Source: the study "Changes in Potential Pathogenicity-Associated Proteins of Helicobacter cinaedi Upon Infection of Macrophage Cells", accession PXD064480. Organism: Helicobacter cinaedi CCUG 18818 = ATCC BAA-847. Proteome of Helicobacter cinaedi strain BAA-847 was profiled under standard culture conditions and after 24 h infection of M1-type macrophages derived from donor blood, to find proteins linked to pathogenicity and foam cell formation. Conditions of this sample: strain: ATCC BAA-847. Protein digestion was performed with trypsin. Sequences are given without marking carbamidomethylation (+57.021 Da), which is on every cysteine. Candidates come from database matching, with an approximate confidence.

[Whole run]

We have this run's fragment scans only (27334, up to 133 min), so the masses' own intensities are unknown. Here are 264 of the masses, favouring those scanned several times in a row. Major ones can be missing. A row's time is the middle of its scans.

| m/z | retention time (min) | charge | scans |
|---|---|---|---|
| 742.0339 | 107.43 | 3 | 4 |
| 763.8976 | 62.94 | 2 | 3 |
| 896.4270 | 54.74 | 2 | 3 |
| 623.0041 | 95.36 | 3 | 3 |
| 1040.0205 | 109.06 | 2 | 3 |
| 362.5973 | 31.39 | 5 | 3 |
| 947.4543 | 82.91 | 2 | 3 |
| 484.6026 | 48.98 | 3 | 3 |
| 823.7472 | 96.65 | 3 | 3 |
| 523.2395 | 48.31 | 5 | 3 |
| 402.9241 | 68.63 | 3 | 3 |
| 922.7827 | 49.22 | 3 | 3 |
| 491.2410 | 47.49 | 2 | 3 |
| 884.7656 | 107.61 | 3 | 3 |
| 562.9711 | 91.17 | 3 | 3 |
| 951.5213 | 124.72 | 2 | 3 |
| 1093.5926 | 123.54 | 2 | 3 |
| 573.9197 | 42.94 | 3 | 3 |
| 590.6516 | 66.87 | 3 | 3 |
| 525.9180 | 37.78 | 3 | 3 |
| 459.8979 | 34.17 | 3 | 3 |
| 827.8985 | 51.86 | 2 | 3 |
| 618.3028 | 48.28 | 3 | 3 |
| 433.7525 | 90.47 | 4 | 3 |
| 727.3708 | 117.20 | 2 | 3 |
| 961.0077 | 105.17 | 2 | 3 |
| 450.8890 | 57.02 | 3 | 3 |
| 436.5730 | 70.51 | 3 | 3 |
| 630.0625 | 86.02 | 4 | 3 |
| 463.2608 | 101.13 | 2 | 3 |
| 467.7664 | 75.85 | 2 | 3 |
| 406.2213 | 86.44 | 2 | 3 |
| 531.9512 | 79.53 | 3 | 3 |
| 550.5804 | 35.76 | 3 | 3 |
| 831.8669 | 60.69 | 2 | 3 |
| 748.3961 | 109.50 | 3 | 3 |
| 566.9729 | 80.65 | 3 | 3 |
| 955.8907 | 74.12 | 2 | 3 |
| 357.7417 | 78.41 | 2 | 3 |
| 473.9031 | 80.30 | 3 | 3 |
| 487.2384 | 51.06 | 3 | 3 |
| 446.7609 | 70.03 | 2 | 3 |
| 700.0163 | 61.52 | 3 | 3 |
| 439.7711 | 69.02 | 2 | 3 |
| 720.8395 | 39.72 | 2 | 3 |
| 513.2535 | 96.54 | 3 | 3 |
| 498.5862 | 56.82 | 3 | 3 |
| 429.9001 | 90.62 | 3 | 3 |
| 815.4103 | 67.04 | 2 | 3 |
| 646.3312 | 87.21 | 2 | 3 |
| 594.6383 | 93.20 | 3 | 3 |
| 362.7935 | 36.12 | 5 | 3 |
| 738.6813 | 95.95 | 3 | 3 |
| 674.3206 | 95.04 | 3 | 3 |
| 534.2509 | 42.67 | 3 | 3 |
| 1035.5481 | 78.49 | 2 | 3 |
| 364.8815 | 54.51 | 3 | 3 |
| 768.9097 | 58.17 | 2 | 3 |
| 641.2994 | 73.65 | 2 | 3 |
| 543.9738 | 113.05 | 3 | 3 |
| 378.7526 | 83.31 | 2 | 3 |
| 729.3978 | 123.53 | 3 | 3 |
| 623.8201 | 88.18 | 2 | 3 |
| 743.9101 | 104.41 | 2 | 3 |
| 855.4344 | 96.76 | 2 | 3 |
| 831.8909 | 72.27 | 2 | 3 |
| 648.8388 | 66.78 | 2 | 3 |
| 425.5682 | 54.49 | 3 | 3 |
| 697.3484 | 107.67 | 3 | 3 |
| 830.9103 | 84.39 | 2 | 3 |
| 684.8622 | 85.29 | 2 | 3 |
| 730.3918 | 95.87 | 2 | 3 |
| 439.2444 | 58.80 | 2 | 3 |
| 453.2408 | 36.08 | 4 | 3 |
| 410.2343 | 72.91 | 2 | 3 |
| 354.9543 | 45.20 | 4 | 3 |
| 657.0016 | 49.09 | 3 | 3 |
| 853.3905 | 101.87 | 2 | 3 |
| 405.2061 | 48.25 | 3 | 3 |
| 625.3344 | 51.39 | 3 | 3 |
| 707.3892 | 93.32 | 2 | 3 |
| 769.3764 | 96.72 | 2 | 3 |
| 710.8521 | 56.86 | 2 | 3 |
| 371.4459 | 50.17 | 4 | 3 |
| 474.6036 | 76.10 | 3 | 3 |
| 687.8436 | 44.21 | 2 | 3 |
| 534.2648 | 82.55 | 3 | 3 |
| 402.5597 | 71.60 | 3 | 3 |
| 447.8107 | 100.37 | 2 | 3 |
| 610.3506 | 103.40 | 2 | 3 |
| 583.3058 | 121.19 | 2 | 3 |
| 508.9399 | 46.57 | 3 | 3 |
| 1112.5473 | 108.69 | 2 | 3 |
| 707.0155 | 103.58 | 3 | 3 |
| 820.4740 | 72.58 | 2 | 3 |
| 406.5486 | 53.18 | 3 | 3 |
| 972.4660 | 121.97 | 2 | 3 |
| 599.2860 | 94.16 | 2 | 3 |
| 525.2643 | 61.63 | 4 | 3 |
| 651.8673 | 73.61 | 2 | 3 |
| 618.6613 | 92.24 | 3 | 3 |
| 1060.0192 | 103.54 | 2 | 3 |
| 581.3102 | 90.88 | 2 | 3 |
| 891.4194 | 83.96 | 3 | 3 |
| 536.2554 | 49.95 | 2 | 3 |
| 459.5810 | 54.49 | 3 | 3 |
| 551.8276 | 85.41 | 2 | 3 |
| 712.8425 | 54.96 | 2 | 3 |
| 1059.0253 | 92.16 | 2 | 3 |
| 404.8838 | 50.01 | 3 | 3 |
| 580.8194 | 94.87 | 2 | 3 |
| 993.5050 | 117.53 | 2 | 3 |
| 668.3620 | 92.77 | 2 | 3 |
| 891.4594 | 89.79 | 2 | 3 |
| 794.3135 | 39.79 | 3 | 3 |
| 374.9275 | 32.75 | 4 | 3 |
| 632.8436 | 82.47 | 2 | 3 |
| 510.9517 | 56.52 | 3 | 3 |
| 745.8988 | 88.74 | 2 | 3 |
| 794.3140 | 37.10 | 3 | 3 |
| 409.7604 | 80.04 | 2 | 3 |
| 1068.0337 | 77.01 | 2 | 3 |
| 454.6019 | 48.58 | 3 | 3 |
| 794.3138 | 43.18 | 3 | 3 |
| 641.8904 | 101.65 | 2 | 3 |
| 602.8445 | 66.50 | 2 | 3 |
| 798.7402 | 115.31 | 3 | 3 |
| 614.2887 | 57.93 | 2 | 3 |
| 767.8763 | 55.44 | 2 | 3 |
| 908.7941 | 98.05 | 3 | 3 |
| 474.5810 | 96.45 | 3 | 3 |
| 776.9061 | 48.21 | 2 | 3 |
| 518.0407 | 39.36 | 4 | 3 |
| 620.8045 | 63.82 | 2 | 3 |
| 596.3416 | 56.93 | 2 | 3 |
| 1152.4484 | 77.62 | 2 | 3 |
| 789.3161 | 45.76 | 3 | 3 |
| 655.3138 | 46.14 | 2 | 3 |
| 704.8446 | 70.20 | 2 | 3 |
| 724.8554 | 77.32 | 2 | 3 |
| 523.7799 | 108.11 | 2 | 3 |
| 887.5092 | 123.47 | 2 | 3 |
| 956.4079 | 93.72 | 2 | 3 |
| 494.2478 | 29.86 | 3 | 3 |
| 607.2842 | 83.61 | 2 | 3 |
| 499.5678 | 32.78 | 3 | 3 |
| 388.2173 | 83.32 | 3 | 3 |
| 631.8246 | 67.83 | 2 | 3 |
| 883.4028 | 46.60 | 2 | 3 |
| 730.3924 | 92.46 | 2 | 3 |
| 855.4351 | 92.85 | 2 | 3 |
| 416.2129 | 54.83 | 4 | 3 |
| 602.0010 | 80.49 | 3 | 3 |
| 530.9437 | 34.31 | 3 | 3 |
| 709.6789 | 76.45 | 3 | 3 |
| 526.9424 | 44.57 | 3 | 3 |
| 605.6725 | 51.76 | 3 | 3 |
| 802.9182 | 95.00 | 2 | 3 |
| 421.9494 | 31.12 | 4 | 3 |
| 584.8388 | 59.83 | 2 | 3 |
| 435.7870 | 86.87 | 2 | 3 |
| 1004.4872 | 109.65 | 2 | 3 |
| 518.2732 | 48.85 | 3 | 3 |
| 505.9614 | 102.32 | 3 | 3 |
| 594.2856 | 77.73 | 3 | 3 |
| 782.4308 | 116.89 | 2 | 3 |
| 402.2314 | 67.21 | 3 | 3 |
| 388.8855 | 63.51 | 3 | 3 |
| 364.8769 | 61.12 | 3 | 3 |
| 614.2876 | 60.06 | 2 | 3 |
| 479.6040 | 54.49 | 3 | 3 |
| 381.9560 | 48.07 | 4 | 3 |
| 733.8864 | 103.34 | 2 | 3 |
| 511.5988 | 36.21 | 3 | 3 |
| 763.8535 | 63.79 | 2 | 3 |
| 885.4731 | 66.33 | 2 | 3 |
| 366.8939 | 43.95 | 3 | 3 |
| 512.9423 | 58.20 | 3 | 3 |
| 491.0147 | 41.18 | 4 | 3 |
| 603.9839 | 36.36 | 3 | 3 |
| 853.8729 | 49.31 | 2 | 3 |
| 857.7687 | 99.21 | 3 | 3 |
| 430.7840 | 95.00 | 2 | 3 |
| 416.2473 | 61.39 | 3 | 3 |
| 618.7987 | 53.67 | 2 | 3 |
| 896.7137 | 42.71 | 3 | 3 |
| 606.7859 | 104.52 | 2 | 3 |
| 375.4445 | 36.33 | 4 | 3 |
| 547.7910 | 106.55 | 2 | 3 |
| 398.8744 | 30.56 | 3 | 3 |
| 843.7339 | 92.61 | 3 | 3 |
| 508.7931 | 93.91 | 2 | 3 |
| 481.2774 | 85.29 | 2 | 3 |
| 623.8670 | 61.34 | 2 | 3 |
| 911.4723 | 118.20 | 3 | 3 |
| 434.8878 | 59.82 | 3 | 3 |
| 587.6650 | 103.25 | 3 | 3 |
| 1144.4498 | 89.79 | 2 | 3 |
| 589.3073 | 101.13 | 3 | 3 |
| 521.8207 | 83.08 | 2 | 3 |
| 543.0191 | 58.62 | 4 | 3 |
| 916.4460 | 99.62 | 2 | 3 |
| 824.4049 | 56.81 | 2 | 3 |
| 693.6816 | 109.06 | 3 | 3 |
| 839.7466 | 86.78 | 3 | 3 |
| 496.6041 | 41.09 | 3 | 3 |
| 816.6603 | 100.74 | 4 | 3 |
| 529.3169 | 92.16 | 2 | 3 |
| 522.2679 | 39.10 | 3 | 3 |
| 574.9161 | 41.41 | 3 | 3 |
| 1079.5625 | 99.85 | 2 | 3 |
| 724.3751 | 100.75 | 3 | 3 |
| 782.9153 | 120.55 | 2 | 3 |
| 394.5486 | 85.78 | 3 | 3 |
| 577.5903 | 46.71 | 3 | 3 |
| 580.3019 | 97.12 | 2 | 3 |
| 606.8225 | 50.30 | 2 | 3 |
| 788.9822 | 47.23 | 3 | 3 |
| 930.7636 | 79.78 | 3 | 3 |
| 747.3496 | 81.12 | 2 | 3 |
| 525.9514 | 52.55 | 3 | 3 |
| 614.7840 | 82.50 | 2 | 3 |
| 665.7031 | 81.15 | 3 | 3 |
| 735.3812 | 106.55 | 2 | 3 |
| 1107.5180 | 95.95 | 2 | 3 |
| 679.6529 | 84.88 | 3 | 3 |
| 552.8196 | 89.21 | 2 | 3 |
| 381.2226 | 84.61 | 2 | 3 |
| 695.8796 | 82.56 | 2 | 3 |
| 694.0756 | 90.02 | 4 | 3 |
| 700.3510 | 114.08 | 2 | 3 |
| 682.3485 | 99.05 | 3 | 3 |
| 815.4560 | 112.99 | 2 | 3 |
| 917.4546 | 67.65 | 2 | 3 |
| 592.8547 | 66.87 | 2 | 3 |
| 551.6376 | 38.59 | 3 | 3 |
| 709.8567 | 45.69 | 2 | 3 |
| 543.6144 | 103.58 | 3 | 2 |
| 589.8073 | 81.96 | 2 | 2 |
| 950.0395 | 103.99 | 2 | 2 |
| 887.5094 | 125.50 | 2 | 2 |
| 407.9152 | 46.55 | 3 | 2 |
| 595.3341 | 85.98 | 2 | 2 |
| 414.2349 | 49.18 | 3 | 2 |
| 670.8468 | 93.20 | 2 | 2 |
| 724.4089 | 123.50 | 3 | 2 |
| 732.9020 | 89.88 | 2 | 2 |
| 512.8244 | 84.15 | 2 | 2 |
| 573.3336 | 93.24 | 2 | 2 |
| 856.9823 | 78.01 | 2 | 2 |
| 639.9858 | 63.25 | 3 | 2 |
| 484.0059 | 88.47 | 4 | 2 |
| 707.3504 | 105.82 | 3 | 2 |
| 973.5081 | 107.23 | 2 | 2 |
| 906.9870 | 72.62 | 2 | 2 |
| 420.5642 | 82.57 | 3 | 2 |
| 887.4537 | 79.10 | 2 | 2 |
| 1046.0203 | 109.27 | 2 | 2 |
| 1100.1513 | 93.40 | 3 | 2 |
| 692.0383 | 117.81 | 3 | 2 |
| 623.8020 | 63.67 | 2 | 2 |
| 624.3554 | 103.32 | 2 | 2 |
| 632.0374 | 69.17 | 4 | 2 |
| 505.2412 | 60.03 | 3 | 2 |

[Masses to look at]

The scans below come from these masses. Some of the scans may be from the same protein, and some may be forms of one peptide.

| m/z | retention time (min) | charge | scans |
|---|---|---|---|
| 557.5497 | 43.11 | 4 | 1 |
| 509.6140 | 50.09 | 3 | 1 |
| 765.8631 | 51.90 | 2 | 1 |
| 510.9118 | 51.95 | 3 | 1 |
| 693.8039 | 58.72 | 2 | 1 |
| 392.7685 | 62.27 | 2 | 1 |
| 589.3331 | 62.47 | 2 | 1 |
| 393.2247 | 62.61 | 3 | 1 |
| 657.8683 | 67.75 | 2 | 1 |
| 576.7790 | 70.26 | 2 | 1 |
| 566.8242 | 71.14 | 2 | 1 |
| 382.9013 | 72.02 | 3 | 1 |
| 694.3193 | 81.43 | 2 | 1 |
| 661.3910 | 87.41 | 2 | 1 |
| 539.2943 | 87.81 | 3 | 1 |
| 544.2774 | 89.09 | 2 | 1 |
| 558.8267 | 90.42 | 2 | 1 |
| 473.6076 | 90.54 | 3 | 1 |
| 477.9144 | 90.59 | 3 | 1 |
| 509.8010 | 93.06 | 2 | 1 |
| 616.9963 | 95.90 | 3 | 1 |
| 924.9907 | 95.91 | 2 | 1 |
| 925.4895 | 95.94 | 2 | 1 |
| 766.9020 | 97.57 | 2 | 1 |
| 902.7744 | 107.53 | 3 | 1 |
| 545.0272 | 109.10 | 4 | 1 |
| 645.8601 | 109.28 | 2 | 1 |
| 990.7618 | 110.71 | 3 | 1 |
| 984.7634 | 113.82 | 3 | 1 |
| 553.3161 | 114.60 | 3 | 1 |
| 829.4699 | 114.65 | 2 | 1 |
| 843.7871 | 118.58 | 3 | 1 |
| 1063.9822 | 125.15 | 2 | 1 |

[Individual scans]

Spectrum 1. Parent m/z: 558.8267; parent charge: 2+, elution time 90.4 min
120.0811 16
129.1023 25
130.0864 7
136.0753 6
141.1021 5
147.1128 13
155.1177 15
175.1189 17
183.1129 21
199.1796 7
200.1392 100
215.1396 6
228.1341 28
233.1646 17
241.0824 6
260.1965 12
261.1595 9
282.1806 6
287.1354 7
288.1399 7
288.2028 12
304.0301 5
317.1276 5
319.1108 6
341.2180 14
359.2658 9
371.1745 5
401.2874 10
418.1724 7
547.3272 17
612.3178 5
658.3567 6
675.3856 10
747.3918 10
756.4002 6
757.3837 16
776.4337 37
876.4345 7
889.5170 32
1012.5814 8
Call: NLLTQGMVLK
How sure: 0.99
Ions assigned:
200.1392 a2
776.4337 y7
889.5170 y8
228.1341 b2
129.1023 y1-H2O
547.3272 y5
341.2180 b3
147.1128 y1
260.1965 y2
675.3856 y6
359.2658 y3
130.0864 y1-NH3
288.1399 GMV internal
418.1724 TQGM internal
287.1354 TQG internal
658.3567 y6-NH3
215.1396 LT internal
317.1276 QGM internal

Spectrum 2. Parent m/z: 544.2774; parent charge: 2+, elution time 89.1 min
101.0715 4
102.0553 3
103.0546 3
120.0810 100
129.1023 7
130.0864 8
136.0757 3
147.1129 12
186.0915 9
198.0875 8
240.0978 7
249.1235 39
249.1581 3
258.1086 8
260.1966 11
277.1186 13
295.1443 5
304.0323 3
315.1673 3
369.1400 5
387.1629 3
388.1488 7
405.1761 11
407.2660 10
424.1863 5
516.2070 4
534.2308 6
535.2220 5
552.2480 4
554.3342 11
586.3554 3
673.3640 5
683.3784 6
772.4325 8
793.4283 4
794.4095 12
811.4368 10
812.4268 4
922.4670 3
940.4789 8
Call: FEQEFFIK
How sure: 0.99
Ions assigned:
120.0810 imm(F)
249.1235 a2
277.1186 b2
147.1129 y1
794.4095 y6-NH3
405.1761 b3
260.1966 y2
554.3342 y4
407.2660 y3
811.4368 y6
130.0864 y1-NH3
940.4789 y7
258.1086 EQ internal
388.1488 b3-NH3
240.0978 EQ-H2O internal
129.1023 y1-H2O
683.3784 y5
424.1863 EFF internal
295.1443 FF internal
516.2070 b4-H2O
552.2480 QEFF internal
793.4283 y6-H2O
101.0715 imm(Q)
102.0553 imm(E)
387.1629 b3-H2O
922.4670 y7-H2O

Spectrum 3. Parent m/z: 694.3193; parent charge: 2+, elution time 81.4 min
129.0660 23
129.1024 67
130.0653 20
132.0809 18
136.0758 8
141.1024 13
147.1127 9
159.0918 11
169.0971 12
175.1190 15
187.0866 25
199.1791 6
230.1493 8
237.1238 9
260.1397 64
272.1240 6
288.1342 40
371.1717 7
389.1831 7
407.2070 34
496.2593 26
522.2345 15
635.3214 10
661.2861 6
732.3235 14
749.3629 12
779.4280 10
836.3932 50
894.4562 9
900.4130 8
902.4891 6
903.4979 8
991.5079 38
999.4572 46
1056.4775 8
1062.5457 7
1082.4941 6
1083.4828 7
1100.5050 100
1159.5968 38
Call: TWTYSNIDTMR
How sure: 0.99
Ions assigned:
1100.5050 y9
260.1397 a2
836.3932 y7
999.4572 y8
288.1342 b2
407.2070 y3
522.2345 y4
175.1190 y1
749.3629 y6
159.0918 imm(W)
635.3214 y5
136.0758 imm(Y)
371.1717 b3-H2O
1083.4828 y9-NH3
389.1831 b3

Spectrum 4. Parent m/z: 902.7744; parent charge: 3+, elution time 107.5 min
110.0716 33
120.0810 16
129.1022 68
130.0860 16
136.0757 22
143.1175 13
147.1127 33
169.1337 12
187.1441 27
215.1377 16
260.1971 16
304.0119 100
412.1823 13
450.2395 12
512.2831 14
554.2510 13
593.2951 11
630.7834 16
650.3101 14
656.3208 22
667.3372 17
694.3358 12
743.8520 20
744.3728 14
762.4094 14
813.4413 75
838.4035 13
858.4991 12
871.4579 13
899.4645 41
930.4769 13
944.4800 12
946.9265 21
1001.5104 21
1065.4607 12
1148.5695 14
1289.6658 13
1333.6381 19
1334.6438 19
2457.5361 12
Call: KSGYNVLHPMGWDAFGMPAENAAIK picked at isotope +2
How sure: 0.90
Ions assigned:
813.4413 y8
129.1022 y1-H2O
899.4645 b8
110.0716 imm(H)
147.1127 y1
136.0757 imm(Y)
1001.5104 y10
1334.6438 y13
260.1971 y2
120.0810 imm(F)
130.0860 y1-NH3
762.4094 b7
1148.5695 y11
554.2510 PAENAA internal
412.1823 PAEN internal
944.4800 y9
450.2395 b8++

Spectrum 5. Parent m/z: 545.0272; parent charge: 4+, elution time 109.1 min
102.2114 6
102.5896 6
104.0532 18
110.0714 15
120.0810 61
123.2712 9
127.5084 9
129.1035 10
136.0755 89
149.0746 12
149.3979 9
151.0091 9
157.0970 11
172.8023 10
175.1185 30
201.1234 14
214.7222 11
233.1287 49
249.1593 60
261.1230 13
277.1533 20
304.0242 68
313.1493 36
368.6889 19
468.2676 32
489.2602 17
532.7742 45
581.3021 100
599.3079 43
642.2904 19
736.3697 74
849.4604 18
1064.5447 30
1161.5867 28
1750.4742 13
Call: YILSMFPYPSGAIHMGHVR picked at isotope +1
How sure: 0.99
Ions assigned:
581.3021 y11++
136.0755 imm(Y)
736.3697 y6
120.0810 imm(F)
249.1593 a2
233.1287 PY-CO internal
532.7742 y10++
599.3079 y5
313.1493 PSGA internal
468.2676 y4
175.1185 y1
1064.5447 y10
1161.5867 y11
277.1533 b2
368.6889 y6++
849.4604 y7
104.0532 imm(M)
489.2602 y9++
110.0714 imm(H)
201.1234 LS internal
261.1230 PY internal

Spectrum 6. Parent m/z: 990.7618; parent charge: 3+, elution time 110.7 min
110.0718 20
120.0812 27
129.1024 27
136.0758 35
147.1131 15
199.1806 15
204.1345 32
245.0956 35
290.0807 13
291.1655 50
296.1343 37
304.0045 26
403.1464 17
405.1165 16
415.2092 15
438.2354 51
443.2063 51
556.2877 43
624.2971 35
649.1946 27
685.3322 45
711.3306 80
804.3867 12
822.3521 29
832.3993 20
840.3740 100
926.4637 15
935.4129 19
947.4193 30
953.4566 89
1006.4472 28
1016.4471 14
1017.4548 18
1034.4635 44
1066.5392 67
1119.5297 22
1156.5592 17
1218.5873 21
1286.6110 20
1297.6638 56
Call: ASHFIEFDSPM[+15.9949]CEDGYLIESGEFSGK picked at isotope +2
How sure: 0.99
Ions assigned:
840.3740 y8
953.4566 y9
711.3306 y7
1066.5392 y10
443.2063 b4
438.2354 y4
291.1655 y3
685.3322 b6
1034.4635 b9
556.2877 b5
296.1343 b3
136.0758 imm(Y)
245.0956 PM[+15.9949] internal
624.2971 y6
204.1345 y2
947.4193 b8
822.3521 y8-H2O
649.1946 PM[+15.9949]CED internal
120.0812 imm(F)
129.1024 y1-H2O
832.3993 b7
1286.6110 y12
110.0718 imm(H)
1017.4548 b9-H2O M+1
403.1464 ESGE internal
147.1131 y1
415.2092 a4
1016.4471 b9-H2O
290.0807 CE internal

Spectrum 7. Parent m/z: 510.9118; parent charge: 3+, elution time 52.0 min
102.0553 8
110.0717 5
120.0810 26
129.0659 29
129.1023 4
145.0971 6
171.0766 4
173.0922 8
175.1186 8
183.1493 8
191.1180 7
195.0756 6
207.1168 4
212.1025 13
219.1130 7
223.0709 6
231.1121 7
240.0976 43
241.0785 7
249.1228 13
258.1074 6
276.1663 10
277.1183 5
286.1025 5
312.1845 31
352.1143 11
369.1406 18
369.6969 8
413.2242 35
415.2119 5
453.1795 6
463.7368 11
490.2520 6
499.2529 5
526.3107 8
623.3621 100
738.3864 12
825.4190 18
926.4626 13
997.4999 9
Call: EQEFATSDPIHTR
How sure: 0.99
Ions assigned:
623.3621 y5
240.0976 b2-H2O
413.2242 y3
312.1845 y5++
120.0810 imm(F)
825.4190 y7
369.1406 b3-H2O
249.1228 EF-CO internal
926.4626 y8
738.3864 y6
463.7368 y8++
276.1663 y2
997.4999 y9
173.0922 AT internal
369.6969 y6++
175.1186 y1
526.3107 y4
102.0553 a1
241.0785 b2-NH3
191.1180 FA-CO internal
219.1130 FA internal
258.1074 b2
145.0971 AT-CO internal
490.2520 y9-H2O++
110.0717 imm(H)
277.1183 EF internal
499.2529 y9++
207.1168 y3++

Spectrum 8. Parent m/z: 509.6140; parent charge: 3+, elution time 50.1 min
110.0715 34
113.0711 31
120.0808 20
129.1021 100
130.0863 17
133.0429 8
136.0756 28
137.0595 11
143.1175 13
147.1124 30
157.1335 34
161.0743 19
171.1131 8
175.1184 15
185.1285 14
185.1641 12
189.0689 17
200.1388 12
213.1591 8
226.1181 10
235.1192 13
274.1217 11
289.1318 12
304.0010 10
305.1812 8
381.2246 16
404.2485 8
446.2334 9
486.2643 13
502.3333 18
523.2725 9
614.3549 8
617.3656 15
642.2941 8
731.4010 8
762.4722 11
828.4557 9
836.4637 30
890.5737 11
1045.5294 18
Call: SKGNVVNPNDIITR
How sure: 0.90
Ions assigned:
502.3333 y4
175.1184 y1
617.3656 y5
486.2643 b5
828.4557 y7
731.4010 y6

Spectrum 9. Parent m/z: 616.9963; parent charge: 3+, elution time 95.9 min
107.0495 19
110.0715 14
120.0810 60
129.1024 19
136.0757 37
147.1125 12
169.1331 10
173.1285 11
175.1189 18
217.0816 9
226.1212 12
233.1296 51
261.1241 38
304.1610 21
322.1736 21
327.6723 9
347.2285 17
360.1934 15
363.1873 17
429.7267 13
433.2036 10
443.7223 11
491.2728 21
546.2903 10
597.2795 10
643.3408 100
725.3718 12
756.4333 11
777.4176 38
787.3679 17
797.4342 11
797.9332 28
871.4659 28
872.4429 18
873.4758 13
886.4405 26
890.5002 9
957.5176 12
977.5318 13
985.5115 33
Call: KPQHYAFSLGEMISLK
How sure: 0.99
Ions assigned:
120.0810 imm(F)
777.4176 y7
136.0757 imm(Y)
491.2728 b4
129.1024 y1-H2O
872.4429 b7
347.2285 y3
363.1873 b6++
110.0715 imm(H)
977.5318 y9
873.4758 y8-NH3
725.3718 b6
147.1125 y1
597.2795 PQHYA internal
890.5002 y8
327.6723 b5++

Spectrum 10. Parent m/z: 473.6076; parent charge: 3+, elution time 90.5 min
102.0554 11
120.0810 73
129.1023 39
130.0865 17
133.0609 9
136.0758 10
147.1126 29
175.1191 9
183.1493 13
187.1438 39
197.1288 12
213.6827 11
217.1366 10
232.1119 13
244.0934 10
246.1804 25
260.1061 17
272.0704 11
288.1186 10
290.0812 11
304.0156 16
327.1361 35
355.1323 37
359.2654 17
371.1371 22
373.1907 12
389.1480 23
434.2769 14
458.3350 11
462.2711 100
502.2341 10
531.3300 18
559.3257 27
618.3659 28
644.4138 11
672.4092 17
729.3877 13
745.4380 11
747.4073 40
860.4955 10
Call: KYGLPLECVIVK
How sure: 0.99
Ions assigned:
462.2711 b4
747.4073 y6
129.1023 y1-H2O
147.1126 y1
618.3659 y5
559.3257 b5
246.1804 y2
389.1480 ECV internal
371.1371 ECV-H2O internal
531.3300 a5
130.0865 y1-NH3
672.4092 b6
260.1061 CV internal
359.2654 y3
434.2769 a4
232.1119 CV-CO internal
373.1907 CVI internal
272.0704 EC-H2O internal
102.0554 imm(E)
290.0812 EC internal
458.3350 y4
644.4138 a6
136.0758 imm(Y)
502.2341 LECV internal
860.4955 y7

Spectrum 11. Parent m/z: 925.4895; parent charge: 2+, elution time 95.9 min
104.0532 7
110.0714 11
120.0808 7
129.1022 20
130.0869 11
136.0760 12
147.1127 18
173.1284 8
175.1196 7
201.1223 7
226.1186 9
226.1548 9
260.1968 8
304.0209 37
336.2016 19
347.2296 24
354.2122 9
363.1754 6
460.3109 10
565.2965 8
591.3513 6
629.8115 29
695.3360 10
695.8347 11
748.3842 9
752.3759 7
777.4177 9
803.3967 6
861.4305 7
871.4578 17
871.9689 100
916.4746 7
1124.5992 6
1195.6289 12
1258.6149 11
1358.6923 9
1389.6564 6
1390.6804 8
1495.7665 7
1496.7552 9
Call: KPQHYAFSLGEMISLK picked at isotope +1
How sure: 0.95
Ions assigned:
629.8115 b11++
347.2296 y3
129.1022 y1-H2O
336.2016 b3-H2O
147.1127 y1
136.0760 imm(Y)
1195.6289 y11
695.8347 b12++ M+1
130.0869 y1-NH3
110.0714 imm(H)
1258.6149 b11
460.3109 y4
695.3360 b12++
748.3842 y13++
354.2122 b3
226.1186 PQ internal
777.4177 y7
1358.6923 y12
226.1548 b2
173.1284 SL-CO internal
565.2965 b10++
260.1968 y2
1495.7665 y13
201.1223 SL internal
916.4746 parent-NH3++
104.0532 imm(M)
120.0808 imm(F)
363.1754 PQH internal
1389.6564 b12
1124.5992 y10
803.3967 y14-H2O++
591.3513 y5

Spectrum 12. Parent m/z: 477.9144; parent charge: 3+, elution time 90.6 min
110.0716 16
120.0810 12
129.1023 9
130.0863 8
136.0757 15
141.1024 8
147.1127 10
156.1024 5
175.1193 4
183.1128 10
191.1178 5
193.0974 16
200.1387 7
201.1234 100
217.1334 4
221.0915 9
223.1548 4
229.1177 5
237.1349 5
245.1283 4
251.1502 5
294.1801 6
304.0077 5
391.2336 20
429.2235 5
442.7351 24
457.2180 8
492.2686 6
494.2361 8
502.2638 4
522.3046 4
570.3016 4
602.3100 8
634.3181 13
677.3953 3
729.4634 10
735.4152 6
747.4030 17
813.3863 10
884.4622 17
Call: DLGYVHINEPFK
How sure: 0.99
Ions assigned:
201.1234 a2
442.7351 y7++
391.2336 y3
884.4622 y7
747.4030 y6
193.0974 GY-CO internal
110.0716 imm(H)
136.0757 imm(Y)
634.3181 y5
120.0810 imm(F)
147.1127 y1
221.0915 GY internal
129.1023 y1-H2O
494.2361 HINE internal
602.3100 y10++
130.0863 y1-NH3
457.2180 GYVH internal
492.2686 y8++
294.1801 y2
229.1177 b2
251.1502 HI internal
237.1349 VH internal
217.1334 PF-CO internal
245.1283 PF internal
502.2638 y4-H2O
223.1548 HI-CO internal

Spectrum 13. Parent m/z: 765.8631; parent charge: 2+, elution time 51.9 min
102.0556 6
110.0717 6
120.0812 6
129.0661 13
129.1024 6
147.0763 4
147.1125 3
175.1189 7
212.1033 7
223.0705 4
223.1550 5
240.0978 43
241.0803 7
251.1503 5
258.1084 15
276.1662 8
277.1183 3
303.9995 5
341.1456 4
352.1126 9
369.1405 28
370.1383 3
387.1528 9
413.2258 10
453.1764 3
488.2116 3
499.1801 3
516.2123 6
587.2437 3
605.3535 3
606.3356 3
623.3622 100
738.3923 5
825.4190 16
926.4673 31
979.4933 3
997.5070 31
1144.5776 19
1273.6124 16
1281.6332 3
Same neutral mass as scan 7, at another charge and at about the same time. The peaks in common include scan 7's y1, y2, y3, y5, y6, y7, y8 and y9.
Call: EQEFATSDPIHTR
How sure: 0.99
Ions assigned:
623.3622 y5
240.0978 b2-H2O
997.5070 y9
926.4673 y8
369.1405 b3-H2O
1144.5776 y10
1273.6124 y11
825.4190 y7
258.1084 b2
413.2258 y3
387.1528 b3
276.1662 y2
241.0803 b2-NH3
175.1189 y1
516.2123 b4-H2O
120.0812 imm(F)
110.0717 imm(H)
102.0556 a1
223.1550 IH-CO internal
251.1503 IH internal
738.3923 y6
606.3356 y5-NH3
979.4933 y9-H2O
605.3535 y5-H2O
587.2437 b5-H2O
277.1183 EF internal

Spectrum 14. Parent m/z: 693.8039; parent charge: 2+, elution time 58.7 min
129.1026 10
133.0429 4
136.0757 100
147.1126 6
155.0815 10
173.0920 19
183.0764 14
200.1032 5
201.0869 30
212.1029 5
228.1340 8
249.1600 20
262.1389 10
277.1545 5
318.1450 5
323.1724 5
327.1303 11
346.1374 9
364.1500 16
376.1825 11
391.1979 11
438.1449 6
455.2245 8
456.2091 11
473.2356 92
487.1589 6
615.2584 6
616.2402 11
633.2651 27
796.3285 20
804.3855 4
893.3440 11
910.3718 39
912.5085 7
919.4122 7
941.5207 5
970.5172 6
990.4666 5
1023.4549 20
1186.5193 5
Call: EAYLNYCPNDK
How sure: 0.99
Ions assigned:
136.0757 imm(Y)
473.2356 y4
910.3718 y7
201.0869 b2
633.2651 y5
249.1600 YL-CO internal
1023.4549 y8
796.3285 y6
173.0920 a2
364.1500 b3
183.0764 b2-H2O
391.1979 YLN internal
456.2091 y4-NH3
616.2402 y5-NH3
893.3440 y7-NH3
327.1303 PND internal
376.1825 y3
262.1389 y2
129.1026 y1-H2O
346.1374 b3-H2O
455.2245 y4-H2O
228.1340 LN internal
438.1449 NYC internal
147.1126 y1
487.1589 CPND internal
615.2584 y5-H2O
277.1545 YL internal
212.1029 PN internal
1186.5193 y9
133.0429 imm(C(cam))

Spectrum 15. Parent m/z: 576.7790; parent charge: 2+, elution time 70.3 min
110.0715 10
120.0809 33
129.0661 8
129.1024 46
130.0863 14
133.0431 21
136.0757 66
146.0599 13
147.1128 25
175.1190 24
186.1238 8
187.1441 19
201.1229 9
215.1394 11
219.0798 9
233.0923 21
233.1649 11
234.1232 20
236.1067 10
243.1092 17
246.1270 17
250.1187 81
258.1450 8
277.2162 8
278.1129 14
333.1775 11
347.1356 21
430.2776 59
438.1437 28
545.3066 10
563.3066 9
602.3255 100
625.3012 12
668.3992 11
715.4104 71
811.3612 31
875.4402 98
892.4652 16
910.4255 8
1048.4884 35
Call: NYCIGDALAR
How sure: 0.99
Ions assigned:
602.3255 y6
875.4402 y8
250.1187 a2
715.4104 y7
136.0757 imm(Y)
430.2776 y4
438.1437 b3
175.1190 y1
133.0431 imm(C(cam))
278.1129 b2
545.3066 y5

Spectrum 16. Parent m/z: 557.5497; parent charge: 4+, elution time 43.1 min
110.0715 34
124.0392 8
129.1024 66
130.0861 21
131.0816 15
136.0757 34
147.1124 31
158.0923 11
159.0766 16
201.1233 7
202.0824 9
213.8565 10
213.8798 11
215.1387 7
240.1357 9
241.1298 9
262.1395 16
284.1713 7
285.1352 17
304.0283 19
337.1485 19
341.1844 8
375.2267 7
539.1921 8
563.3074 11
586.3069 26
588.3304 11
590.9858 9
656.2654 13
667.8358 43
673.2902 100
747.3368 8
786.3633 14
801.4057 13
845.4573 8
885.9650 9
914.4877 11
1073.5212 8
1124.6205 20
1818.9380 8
Call: ASNALTCEKKPIITHSELSK
How sure: 0.90
Ions assigned:
129.1024 y1-H2O
110.0715 imm(H)
147.1124 y1
130.0861 y1-NH3
1124.6205 y10
159.0766 b2
131.0816 a2
801.4057 y7
563.3074 y5
914.4877 y8
590.9858 y15+++
885.9650 y15++

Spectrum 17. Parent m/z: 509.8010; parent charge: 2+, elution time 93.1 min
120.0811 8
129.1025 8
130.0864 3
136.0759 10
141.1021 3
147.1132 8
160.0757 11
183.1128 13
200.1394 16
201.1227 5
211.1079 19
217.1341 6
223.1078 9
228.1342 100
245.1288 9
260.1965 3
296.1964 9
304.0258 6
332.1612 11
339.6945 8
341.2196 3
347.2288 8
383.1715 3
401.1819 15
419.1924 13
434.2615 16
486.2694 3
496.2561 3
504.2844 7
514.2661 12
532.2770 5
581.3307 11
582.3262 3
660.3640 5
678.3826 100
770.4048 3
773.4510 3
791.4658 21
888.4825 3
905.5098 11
Call: INIPFSSIK
How sure: 0.99
Ions assigned:
228.1342 b2
678.3826 y6
791.4658 y7
211.1079 b2-NH3
200.1394 a2
434.2615 y4
183.1128 SI-H2O internal
419.1924 PFSS internal
581.3307 y5
905.5098 y8
332.1612 PFS internal
245.1288 PF internal
347.2288 y3
147.1132 y1
129.1025 y1-H2O
120.0811 imm(F)
339.6945 y6++
217.1341 PF-CO internal
532.2770 PFSSI internal
201.1227 SI internal
260.1965 y2
130.0864 y1-NH3
888.4825 y8-NH3
773.4510 y7-H2O
341.2196 b3

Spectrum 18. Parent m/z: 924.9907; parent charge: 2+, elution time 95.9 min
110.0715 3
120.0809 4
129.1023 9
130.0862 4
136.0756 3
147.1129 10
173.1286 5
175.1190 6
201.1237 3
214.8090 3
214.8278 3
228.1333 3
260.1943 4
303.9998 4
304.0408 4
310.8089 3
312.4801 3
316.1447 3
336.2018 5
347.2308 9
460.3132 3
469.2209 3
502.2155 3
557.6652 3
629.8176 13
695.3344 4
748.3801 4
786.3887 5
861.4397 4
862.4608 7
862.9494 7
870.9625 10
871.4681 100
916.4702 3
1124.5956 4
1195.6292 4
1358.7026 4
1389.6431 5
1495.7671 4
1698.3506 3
Call: KPQHYAFSLGEMISLK
How sure: 0.99
Ions assigned:
629.8176 b11++
147.1129 y1
129.1023 y1-H2O
347.2308 y3
336.2018 b3-H2O
1389.6431 b12
786.3887 b14-H2O++
1124.5956 y10
130.0862 y1-NH3
1358.7026 y12
748.3801 y13++
1495.7671 y13
120.0809 imm(F)
695.3344 b12++
1195.6292 y11
260.1943 y2
110.0715 imm(H)
136.0756 imm(Y)
916.4702 parent-NH3++
460.3132 y4

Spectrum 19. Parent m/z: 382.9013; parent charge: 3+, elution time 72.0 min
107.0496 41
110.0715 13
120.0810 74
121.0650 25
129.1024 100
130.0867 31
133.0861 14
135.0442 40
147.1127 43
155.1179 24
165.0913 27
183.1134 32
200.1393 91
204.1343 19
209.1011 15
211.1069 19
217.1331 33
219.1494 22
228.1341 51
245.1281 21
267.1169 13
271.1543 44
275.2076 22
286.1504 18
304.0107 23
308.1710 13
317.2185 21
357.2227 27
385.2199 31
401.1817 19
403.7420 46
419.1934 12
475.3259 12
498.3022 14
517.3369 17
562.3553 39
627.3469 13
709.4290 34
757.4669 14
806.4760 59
Compared with scan 17, this peptide measures about 128.09 Da heavier. Recurring here: scan 17's b2 and y1. Moved by the same mass, divided by the ion's charge: scan 17's y3 to 475.3259 (y4 here), y4 to 562.3553 (y5 here), y5 to 709.4290 (y6 here), y6 to 806.4760 (y7 here), y6++ to 403.7420 (y7++ here).
Call: INIPFSSIKK
How sure: 0.99
Ions assigned:
129.1024 y1-H2O
200.1393 a2
120.0810 imm(F)
806.4760 y7
228.1341 b2
403.7420 y7++
147.1127 y1
562.3553 y5
709.4290 y6
217.1331 PF-CO internal
130.0867 y1-NH3
275.2076 y2
245.1281 PF internal
211.1069 b2-NH3
475.3259 y4
419.1934 PFSS internal

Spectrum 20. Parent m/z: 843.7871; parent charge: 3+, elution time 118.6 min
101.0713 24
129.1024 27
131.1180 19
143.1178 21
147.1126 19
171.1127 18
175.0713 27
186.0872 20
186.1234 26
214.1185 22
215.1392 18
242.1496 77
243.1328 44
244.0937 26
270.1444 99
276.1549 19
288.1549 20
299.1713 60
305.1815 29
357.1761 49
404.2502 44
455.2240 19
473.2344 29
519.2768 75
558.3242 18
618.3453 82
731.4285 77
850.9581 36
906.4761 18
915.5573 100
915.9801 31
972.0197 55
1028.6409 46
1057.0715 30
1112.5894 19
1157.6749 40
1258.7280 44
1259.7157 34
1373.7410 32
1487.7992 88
Call: SSLQGILENVNDTEIALLVDKEK picked at isotope +1
How sure: 0.99
Ions assigned:
915.5573 y8
270.1444 b3-H2O
1487.7992 y13
618.3453 y5
731.4285 y6
242.1496 LQ internal
519.2768 y4
299.1713 LQG internal
972.0197 y17++
357.1761 LEN internal
1028.6409 y9
404.2502 y3
1258.7280 y11
243.1328 LE internal
1157.6749 y10
850.9581 y15++
1373.7410 y12
1057.0715 y19++
473.2344 b5
129.1024 y1-H2O
175.0713 b2
244.0937 EN internal
186.1234 NV-CO internal
101.0713 imm(Q)
214.1185 NV internal
143.1178 GI-CO internal
288.1549 b3
186.0872 QG internal
455.2240 b5-H2O
1112.5894 y20-NH3++
276.1549 y2
147.1126 y1
171.1127 GI internal
906.4761 y16-H2O++
215.1392 LE-CO internal

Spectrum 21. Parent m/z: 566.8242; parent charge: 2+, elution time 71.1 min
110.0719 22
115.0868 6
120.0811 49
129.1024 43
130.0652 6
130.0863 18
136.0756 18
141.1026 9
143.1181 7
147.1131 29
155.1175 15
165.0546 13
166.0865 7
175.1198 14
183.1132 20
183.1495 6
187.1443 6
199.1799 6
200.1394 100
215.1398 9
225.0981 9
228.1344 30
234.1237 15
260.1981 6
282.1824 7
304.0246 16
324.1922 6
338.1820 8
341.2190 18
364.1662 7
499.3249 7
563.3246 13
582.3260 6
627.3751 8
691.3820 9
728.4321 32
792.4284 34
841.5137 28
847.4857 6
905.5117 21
Compared with scan 1, this peptide measures about 16.00 Da heavier. The peaks in common include that scan's b2, b3, y1 and y2. Moved by the same mass: scan 1's y5 to 563.3246, y6 to 691.3820, y7 to 792.4284, y8 to 905.5117.
Call: NLLTQGM[+15.9949]VLK
How sure: 0.99
Ions assigned:
200.1394 a2
129.1024 y1-H2O
792.4284 y7
728.4321 y7-CH4SO
228.1344 b2
147.1131 y1
841.5137 y8-CH4SO
905.5117 y8
130.0863 y1-NH3
341.2190 b3
563.3246 y5
691.3820 y6
215.1398 LT internal
499.3249 y5-CH4SO
187.1443 LT-CO internal
260.1981 y2
324.1922 b3-NH3

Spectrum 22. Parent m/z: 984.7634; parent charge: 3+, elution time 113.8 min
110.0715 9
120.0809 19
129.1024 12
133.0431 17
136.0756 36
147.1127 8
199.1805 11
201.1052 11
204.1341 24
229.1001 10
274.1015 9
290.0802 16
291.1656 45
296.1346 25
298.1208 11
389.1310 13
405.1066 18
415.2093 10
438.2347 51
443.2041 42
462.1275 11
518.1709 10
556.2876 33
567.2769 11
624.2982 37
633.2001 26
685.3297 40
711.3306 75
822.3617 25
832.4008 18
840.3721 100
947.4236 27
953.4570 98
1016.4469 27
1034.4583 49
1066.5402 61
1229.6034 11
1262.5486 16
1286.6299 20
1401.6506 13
Call: ASHFIEFDSPMCEDGYLIESGEFSGK
How sure: 0.99
Ions assigned:
840.3721 y8
953.4570 y9
711.3306 y7
1066.5402 y10
438.2347 y4
1034.4583 b9
291.1656 y3
443.2041 b4
685.3297 b6
624.2982 y6
136.0756 imm(Y)
556.2876 b5
947.4236 b8
1016.4469 b9-H2O
633.2001 PMCED internal
296.1346 b3
822.3617 y8-H2O
204.1341 y2
1286.6299 y12
120.0809 imm(F)
405.1066 CED internal
832.4008 b7
133.0431 imm(C(cam))
1262.5486 b11
290.0802 CE internal
1401.6506 y13
389.1310 PMC internal
129.1024 y1-H2O
201.1052 PM-CO internal
567.2769 y5
1229.6034 y11
462.1275 CEDG internal
229.1001 PM internal
518.1709 PMCE internal
415.2093 a4
110.0715 imm(H)
274.1015 ESG internal
147.1127 y1

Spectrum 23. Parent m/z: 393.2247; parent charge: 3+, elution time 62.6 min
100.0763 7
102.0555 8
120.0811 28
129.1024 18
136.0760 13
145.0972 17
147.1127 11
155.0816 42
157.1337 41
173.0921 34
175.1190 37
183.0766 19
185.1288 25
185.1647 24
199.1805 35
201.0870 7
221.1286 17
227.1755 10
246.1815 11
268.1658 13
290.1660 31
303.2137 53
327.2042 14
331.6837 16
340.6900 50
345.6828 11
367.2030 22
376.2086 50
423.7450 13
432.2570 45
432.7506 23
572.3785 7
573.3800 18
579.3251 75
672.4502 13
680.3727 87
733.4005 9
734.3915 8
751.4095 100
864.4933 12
Call: EAIIATFEKR
How sure: 0.99
Ions assigned:
751.4095 y6
680.3727 y5
579.3251 y4
303.2137 y2
340.6900 y5++
376.2086 y6++
432.2570 y3
157.1337 AI-CO internal
175.1190 y1
199.1805 II-CO internal
173.0921 a2
290.1660 y4++
120.0811 imm(F)
185.1288 AI internal
432.7506 y7++
367.2030 y6-H2O++
183.0766 b2-H2O
331.6837 y5-H2O++
423.7450 y7-H2O++
864.4933 y7
227.1755 II internal
733.4005 y6-H2O
102.0555 a1
201.0870 b2

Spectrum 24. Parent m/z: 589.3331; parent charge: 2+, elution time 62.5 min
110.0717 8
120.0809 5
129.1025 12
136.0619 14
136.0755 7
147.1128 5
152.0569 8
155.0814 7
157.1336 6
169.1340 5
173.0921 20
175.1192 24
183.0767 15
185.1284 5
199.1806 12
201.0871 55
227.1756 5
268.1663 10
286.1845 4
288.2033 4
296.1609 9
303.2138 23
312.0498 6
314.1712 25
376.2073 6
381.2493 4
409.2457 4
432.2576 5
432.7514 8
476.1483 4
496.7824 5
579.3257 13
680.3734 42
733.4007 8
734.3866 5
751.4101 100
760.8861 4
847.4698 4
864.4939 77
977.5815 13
Same neutral mass as scan 23, at another charge and at about the same time. The peaks in common include scan 23's y2, y3, y4, y5, y6, y6++, y7 and y7++.
Call: EAIIATFEKR
How sure: 0.99
Ions assigned:
751.4101 y6
864.4939 y7
201.0871 b2
680.3734 y5
314.1712 b3
175.1192 y1
303.2138 y2
173.0921 a2
183.0767 b2-H2O
579.3257 y4
977.5815 y8
199.1806 II-CO internal
296.1609 b3-H2O
733.4007 y6-H2O
432.7514 y7++
376.2073 y6++
157.1336 AI-CO internal
734.3866 y6-NH3
120.0809 imm(F)
185.1284 AI internal
432.2576 y3
227.1756 II internal
847.4698 y7-NH3
286.1845 y2-NH3
409.2457 b4-H2O

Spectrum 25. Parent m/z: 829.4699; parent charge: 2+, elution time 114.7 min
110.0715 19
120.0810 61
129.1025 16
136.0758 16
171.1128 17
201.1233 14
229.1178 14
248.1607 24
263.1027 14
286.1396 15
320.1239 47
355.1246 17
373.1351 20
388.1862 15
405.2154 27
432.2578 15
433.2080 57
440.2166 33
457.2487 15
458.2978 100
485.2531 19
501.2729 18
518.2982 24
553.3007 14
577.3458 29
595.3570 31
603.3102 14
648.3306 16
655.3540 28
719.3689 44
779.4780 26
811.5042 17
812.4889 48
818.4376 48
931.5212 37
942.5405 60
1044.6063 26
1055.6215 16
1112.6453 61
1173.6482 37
Call: IGFDLGIYAIHPLTK
How sure: 0.99
Ions assigned:
458.2978 y4
120.0810 imm(F)
1112.6453 y10
942.5405 y8
433.2080 b4
320.1239 GFD internal
595.3570 y5
577.3458 y5-H2O
405.2154 a4
779.4780 y7
248.1607 y2
485.2531 YAIH internal
110.0715 imm(H)
171.1128 b2
1055.6215 y9
136.0758 imm(Y)
129.1025 y1-H2O
286.1396 DLG internal
201.1233 DL-CO internal
263.1027 FD internal
603.3102 b6
229.1178 DL internal

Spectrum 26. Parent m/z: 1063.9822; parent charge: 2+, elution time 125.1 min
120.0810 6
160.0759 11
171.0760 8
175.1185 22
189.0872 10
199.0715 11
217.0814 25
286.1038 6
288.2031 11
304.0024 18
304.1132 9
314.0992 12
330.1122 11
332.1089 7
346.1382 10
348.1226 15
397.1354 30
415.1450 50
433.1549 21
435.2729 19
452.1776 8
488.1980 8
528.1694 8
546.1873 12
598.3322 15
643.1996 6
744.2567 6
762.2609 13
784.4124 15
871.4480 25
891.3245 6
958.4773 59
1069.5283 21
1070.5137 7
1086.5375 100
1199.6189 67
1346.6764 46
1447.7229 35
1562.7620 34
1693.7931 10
Call: ESDTMDTFIQSSWYFLR picked at isotope +1
How sure: 0.99
Ions assigned:
1086.5375 y8
1199.6189 y9
958.4773 y7
415.1450 b4-H2O
1346.6764 y10
1447.7229 y11
1562.7620 y12
217.0814 b2
871.4480 y6
175.1185 y1
433.1549 b4
435.2729 y3
348.1226 DTM internal
598.3322 y4
784.4124 y5
762.2609 b7-H2O
314.0992 b3-H2O
546.1873 b5-H2O
330.1122 DTM-H2O internal
288.2031 y2
199.0715 b2-H2O
1693.7931 y13
189.0872 a2
304.1132 a3
332.1089 b3
120.0810 imm(F)

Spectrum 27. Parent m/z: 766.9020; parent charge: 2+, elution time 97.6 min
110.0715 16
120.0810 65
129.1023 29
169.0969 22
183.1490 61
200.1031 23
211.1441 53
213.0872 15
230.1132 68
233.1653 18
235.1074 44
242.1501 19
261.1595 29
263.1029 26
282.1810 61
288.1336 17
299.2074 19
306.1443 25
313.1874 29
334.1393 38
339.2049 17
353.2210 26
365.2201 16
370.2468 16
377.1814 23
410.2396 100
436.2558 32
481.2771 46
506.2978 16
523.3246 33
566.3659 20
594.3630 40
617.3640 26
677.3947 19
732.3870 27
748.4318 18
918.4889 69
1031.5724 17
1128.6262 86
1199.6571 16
Call: AN[+0.9840]FAPISVDSAALQK
How sure: 0.90
Ions assigned:
1128.6262 y11
918.4889 y9
230.1132 SAA internal
120.0810 imm(F)
282.1810 API internal
334.1393 b3
129.1023 y1-H2O
313.1874 ALQ internal
732.3870 y7
617.3640 y6
306.1443 a3
1031.5724 y10
1199.6571 y12
370.2468 y3-H2O

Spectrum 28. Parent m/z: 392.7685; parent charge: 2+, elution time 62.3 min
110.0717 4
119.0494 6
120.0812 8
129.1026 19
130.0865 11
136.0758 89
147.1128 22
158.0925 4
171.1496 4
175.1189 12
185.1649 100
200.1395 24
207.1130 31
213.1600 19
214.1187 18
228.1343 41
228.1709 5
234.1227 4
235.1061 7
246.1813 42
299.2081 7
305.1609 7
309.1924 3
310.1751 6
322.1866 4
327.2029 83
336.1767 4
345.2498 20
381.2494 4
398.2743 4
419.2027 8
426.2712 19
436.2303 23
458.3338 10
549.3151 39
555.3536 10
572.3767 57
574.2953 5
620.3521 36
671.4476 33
Call: LVNLVVK
How sure: 0.99
Ions assigned:
185.1649 a2
327.2029 b3
572.3767 y5
246.1813 y2
228.1343 NL internal
671.4476 y6
200.1395 NL-CO internal
147.1128 y1
345.2498 y3
129.1026 y1-H2O
213.1600 b2
426.2712 VNLV internal
214.1187 VN internal
130.0865 y1-NH3
555.3536 y5-NH3
458.3338 y4
299.2081 a3
310.1751 b3-NH3
228.1709 y2-H2O
309.1924 b3-H2O

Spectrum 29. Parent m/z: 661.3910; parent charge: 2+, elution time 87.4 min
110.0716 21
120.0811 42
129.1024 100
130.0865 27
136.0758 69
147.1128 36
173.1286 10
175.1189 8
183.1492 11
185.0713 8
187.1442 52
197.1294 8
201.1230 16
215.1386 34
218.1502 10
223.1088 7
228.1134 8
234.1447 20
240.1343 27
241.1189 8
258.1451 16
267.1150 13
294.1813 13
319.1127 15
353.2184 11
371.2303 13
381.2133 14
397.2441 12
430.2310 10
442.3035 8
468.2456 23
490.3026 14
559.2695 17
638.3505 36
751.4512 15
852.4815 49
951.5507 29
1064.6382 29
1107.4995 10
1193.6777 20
Call: KELVTLGLSFSK
How sure: 0.99
Ions assigned:
129.1024 y1-H2O
187.1442 TL-CO internal
852.4815 y8
120.0811 imm(F)
147.1128 y1
638.3505 y6
215.1386 TL internal
1064.6382 y10
951.5507 y9
240.1343 b2-H2O
130.0865 y1-NH3
468.2456 y4
1193.6777 y11
234.1447 y2
201.1230 VT internal
258.1451 b2
381.2133 y3
371.2303 b3
353.2184 b3-H2O
173.1286 VT-CO internal
241.1189 b2-NH3
197.1294 TL-H2O internal

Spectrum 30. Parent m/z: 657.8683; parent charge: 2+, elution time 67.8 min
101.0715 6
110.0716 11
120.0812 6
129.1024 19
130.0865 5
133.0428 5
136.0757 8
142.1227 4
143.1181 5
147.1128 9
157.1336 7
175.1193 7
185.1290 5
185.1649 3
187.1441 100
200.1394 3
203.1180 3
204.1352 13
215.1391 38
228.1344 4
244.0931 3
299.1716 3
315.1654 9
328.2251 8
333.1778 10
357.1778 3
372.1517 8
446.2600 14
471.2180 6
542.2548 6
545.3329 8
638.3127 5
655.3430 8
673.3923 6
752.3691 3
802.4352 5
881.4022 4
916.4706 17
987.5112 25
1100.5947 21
Call: TILANEQVIEGK
How sure: 0.99
Ions assigned:
187.1441 a2
215.1391 b2
987.5112 y9
1100.5947 y10
129.1024 y1-H2O
916.4706 y8
446.2600 y4
204.1352 y2
333.1778 y3
147.1128 y1
315.1654 y3-H2O
328.2251 b3
545.3329 y5
372.1517 NEQ internal
157.1336 LA-CO internal
471.2180 NEQV internal
101.0715 imm(Q)
673.3923 y6
802.4352 y7
130.0865 y1-NH3
185.1290 LA internal
228.1344 QV internal
357.1778 EQV internal
244.0931 NE internal
200.1394 QV-CO internal
299.1716 LAN internal

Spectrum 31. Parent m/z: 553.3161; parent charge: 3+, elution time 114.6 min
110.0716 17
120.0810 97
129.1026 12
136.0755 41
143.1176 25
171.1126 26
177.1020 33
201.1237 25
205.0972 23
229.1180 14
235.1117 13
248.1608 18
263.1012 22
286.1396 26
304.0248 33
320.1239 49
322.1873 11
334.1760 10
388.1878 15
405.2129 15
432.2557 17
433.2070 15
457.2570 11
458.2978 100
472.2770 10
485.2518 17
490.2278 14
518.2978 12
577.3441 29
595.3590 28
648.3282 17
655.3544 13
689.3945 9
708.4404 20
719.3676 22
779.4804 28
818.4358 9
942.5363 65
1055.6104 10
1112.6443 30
The same neutral mass as scan 25, at another charge and at about the same time. Recurring here: scan 25's b4, y2, y4, y5, y7, y8, y9 and y10.
Call: IGFDLGIYAIHPLTK
How sure: 0.99
Ions assigned:
458.2978 y4
120.0810 imm(F)
942.5363 y8
320.1239 GFD internal
136.0755 imm(Y)
177.1020 GF-CO internal
1112.6443 y10
577.3441 y5-H2O
779.4804 y7
595.3590 y5
171.1126 b2
286.1396 DLG internal
201.1237 DL-CO internal
143.1176 a2
205.0972 GF internal
263.1012 FD internal
708.4404 y6
248.1608 y2
485.2518 YAIH internal
110.0716 imm(H)
405.2129 a4
433.2070 b4
229.1180 DL internal
129.1026 y1-H2O
322.1873 AIH internal
334.1760 GIY internal
1055.6104 y9

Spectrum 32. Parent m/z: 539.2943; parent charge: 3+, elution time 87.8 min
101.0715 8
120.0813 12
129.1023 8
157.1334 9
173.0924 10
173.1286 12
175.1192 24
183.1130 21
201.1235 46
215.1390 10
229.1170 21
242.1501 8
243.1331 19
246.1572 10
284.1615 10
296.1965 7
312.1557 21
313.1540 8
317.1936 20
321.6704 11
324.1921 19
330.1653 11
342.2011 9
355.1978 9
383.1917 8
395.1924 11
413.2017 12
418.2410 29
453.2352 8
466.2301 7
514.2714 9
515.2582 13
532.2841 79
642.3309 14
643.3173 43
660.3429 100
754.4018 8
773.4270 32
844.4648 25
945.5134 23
Call: EVIESITAIQNTAAR
How sure: 0.99
Ions assigned:
660.3429 y6
532.2841 y5
201.1235 a2
643.3173 y6-NH3
773.4270 y7
418.2410 y4
844.4648 y8
175.1192 y1
945.5134 y9
229.1170 b2
312.1557 IES-H2O internal
317.1936 y3
243.1331 IE internal
324.1921 b3-H2O
642.3309 y6-H2O
515.2582 y5-NH3
330.1653 IES internal
321.6704 y6-H2O++
173.0924 TA internal
246.1572 y2
215.1390 IT internal
514.2714 y5-H2O
342.2011 b3
453.2352 b4-H2O
754.4018 b7-H2O
242.1501 IQ internal
101.0715 imm(Q)

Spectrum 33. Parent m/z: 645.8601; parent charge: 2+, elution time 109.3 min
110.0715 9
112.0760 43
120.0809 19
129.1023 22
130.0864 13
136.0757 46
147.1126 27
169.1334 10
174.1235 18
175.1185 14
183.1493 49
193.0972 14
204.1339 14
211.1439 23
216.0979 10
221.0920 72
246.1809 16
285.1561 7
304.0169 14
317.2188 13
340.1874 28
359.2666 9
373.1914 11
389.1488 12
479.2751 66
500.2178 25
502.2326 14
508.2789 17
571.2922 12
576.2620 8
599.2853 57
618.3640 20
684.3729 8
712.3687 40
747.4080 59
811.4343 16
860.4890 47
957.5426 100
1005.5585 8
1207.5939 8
Relative to scan 10, the neutral mass is about 128.10 Da lighter. Shared peaks include that scan's y1, y2, y3, y5, y6 and y7.
Call: YGLPLECVIVK
How sure: 0.99
Ions assigned:
957.5426 y8
221.0920 b2
479.2751 y8++
747.4080 y6
599.2853 PLECV internal
183.1493 LP-CO internal
860.4890 y7
136.0757 imm(Y)
712.3687 PLECVI internal
340.1874 PLE internal
147.1126 y1
500.2178 PLEC internal
211.1439 LP internal
129.1023 y1-H2O
618.3640 y5
246.1809 y2
502.2326 LECV internal
193.0972 a2
130.0864 y1-NH3
389.1488 ECV internal
373.1914 CVI internal
359.2666 y3

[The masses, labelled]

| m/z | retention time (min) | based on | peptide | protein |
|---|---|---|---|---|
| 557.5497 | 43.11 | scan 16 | ASNALTCEKKPIITHSELSK | leuS |
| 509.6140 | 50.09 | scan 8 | SKGNVVNPNDIITR | leuS |
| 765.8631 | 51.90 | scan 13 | EQEFATSDPIHTR | leuS |
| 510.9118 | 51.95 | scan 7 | EQEFATSDPIHTR | leuS |
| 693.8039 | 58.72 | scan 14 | EAYLNYCPNDK | leuS |
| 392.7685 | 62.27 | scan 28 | LVNLVVK | leuS |
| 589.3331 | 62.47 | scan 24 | EAIIATFEKR | leuS |
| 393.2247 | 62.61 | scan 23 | EAIIATFEKR | leuS |
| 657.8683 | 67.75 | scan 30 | TILANEQVIEGK | leuS |
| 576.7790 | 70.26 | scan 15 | NYCIGDALAR | leuS |
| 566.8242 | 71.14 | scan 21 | NLLTQGM[+15.9949]VLK | leuS |
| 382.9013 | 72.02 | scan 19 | INIPFSSIKK | rimP |
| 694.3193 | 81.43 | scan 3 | TWTYSNIDTMR | leuS |
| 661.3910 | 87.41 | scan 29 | KELVTLGLSFSK | leuS |
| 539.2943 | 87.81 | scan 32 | EVIESITAIQNTAAR | leuS |
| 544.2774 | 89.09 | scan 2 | FEQEFFIK | leuS |
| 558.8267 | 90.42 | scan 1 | NLLTQGMVLK | leuS |
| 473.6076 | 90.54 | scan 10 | KYGLPLECVIVK | leuS |
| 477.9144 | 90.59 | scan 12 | DLGYVHINEPFK | leuS |
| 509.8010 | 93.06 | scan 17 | INIPFSSIK | rimP |
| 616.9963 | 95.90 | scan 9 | KPQHYAFSLGEMISLK | rimP |
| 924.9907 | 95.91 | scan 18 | KPQHYAFSLGEMISLK | rimP |
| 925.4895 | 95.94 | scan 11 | KPQHYAFSLGEMISLK picked at isotope +1 | rimP |
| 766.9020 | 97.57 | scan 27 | AN[+0.9840]FAPISVDSAALQK | leuS |
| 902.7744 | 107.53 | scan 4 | KSGYNVLHPMGWDAFGMPAENAAIK picked at isotope +2 | leuS |
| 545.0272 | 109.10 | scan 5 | YILSMFPYPSGAIHMGHVR picked at isotope +1 | leuS |
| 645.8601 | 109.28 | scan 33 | YGLPLECVIVK | leuS |
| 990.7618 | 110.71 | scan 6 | ASHFIEFDSPM[+15.9949]CEDGYLIESGEFSGK picked at isotope +2 | leuS |
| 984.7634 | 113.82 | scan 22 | ASHFIEFDSPMCEDGYLIESGEFSGK | leuS |
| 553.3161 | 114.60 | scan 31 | IGFDLGIYAIHPLTK | leuS |
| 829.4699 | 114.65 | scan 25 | IGFDLGIYAIHPLTK | leuS |
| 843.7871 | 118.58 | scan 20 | SSLQGILENVNDTEIALLVDKEK picked at isotope +1 | rimP |
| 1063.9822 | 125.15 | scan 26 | ESDTMDTFIQSSWYFLR picked at isotope +1 | leuS |

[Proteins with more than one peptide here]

- Scans 1, 2, 3, 4, 5, 6, 7, 8, 10, 12, 13, 14, 15, 16, 21, 22, 23, 24, 25, 26, 27, 28, 29, 30, 31, 32 and 33: 22 peptides of Leucine--tRNA ligase (leuS, A0AAI8MN13). These scans cover residues 39-67, 71-95, 102-145, 156-178, 288-302, 310-324, 360-371, 378-403, 410-419, 501-517, 567-588, 596-609, 650-669, 751-765 and 820-826 of its 826 residues.
- Scans 9, 11, 17, 18, 19 and 20: 4 peptides of Ribosome maturation factor RimP (rimP, A0AAI8MHL3). These scans cover residues 97-112 and 117-149 of its 156 residues.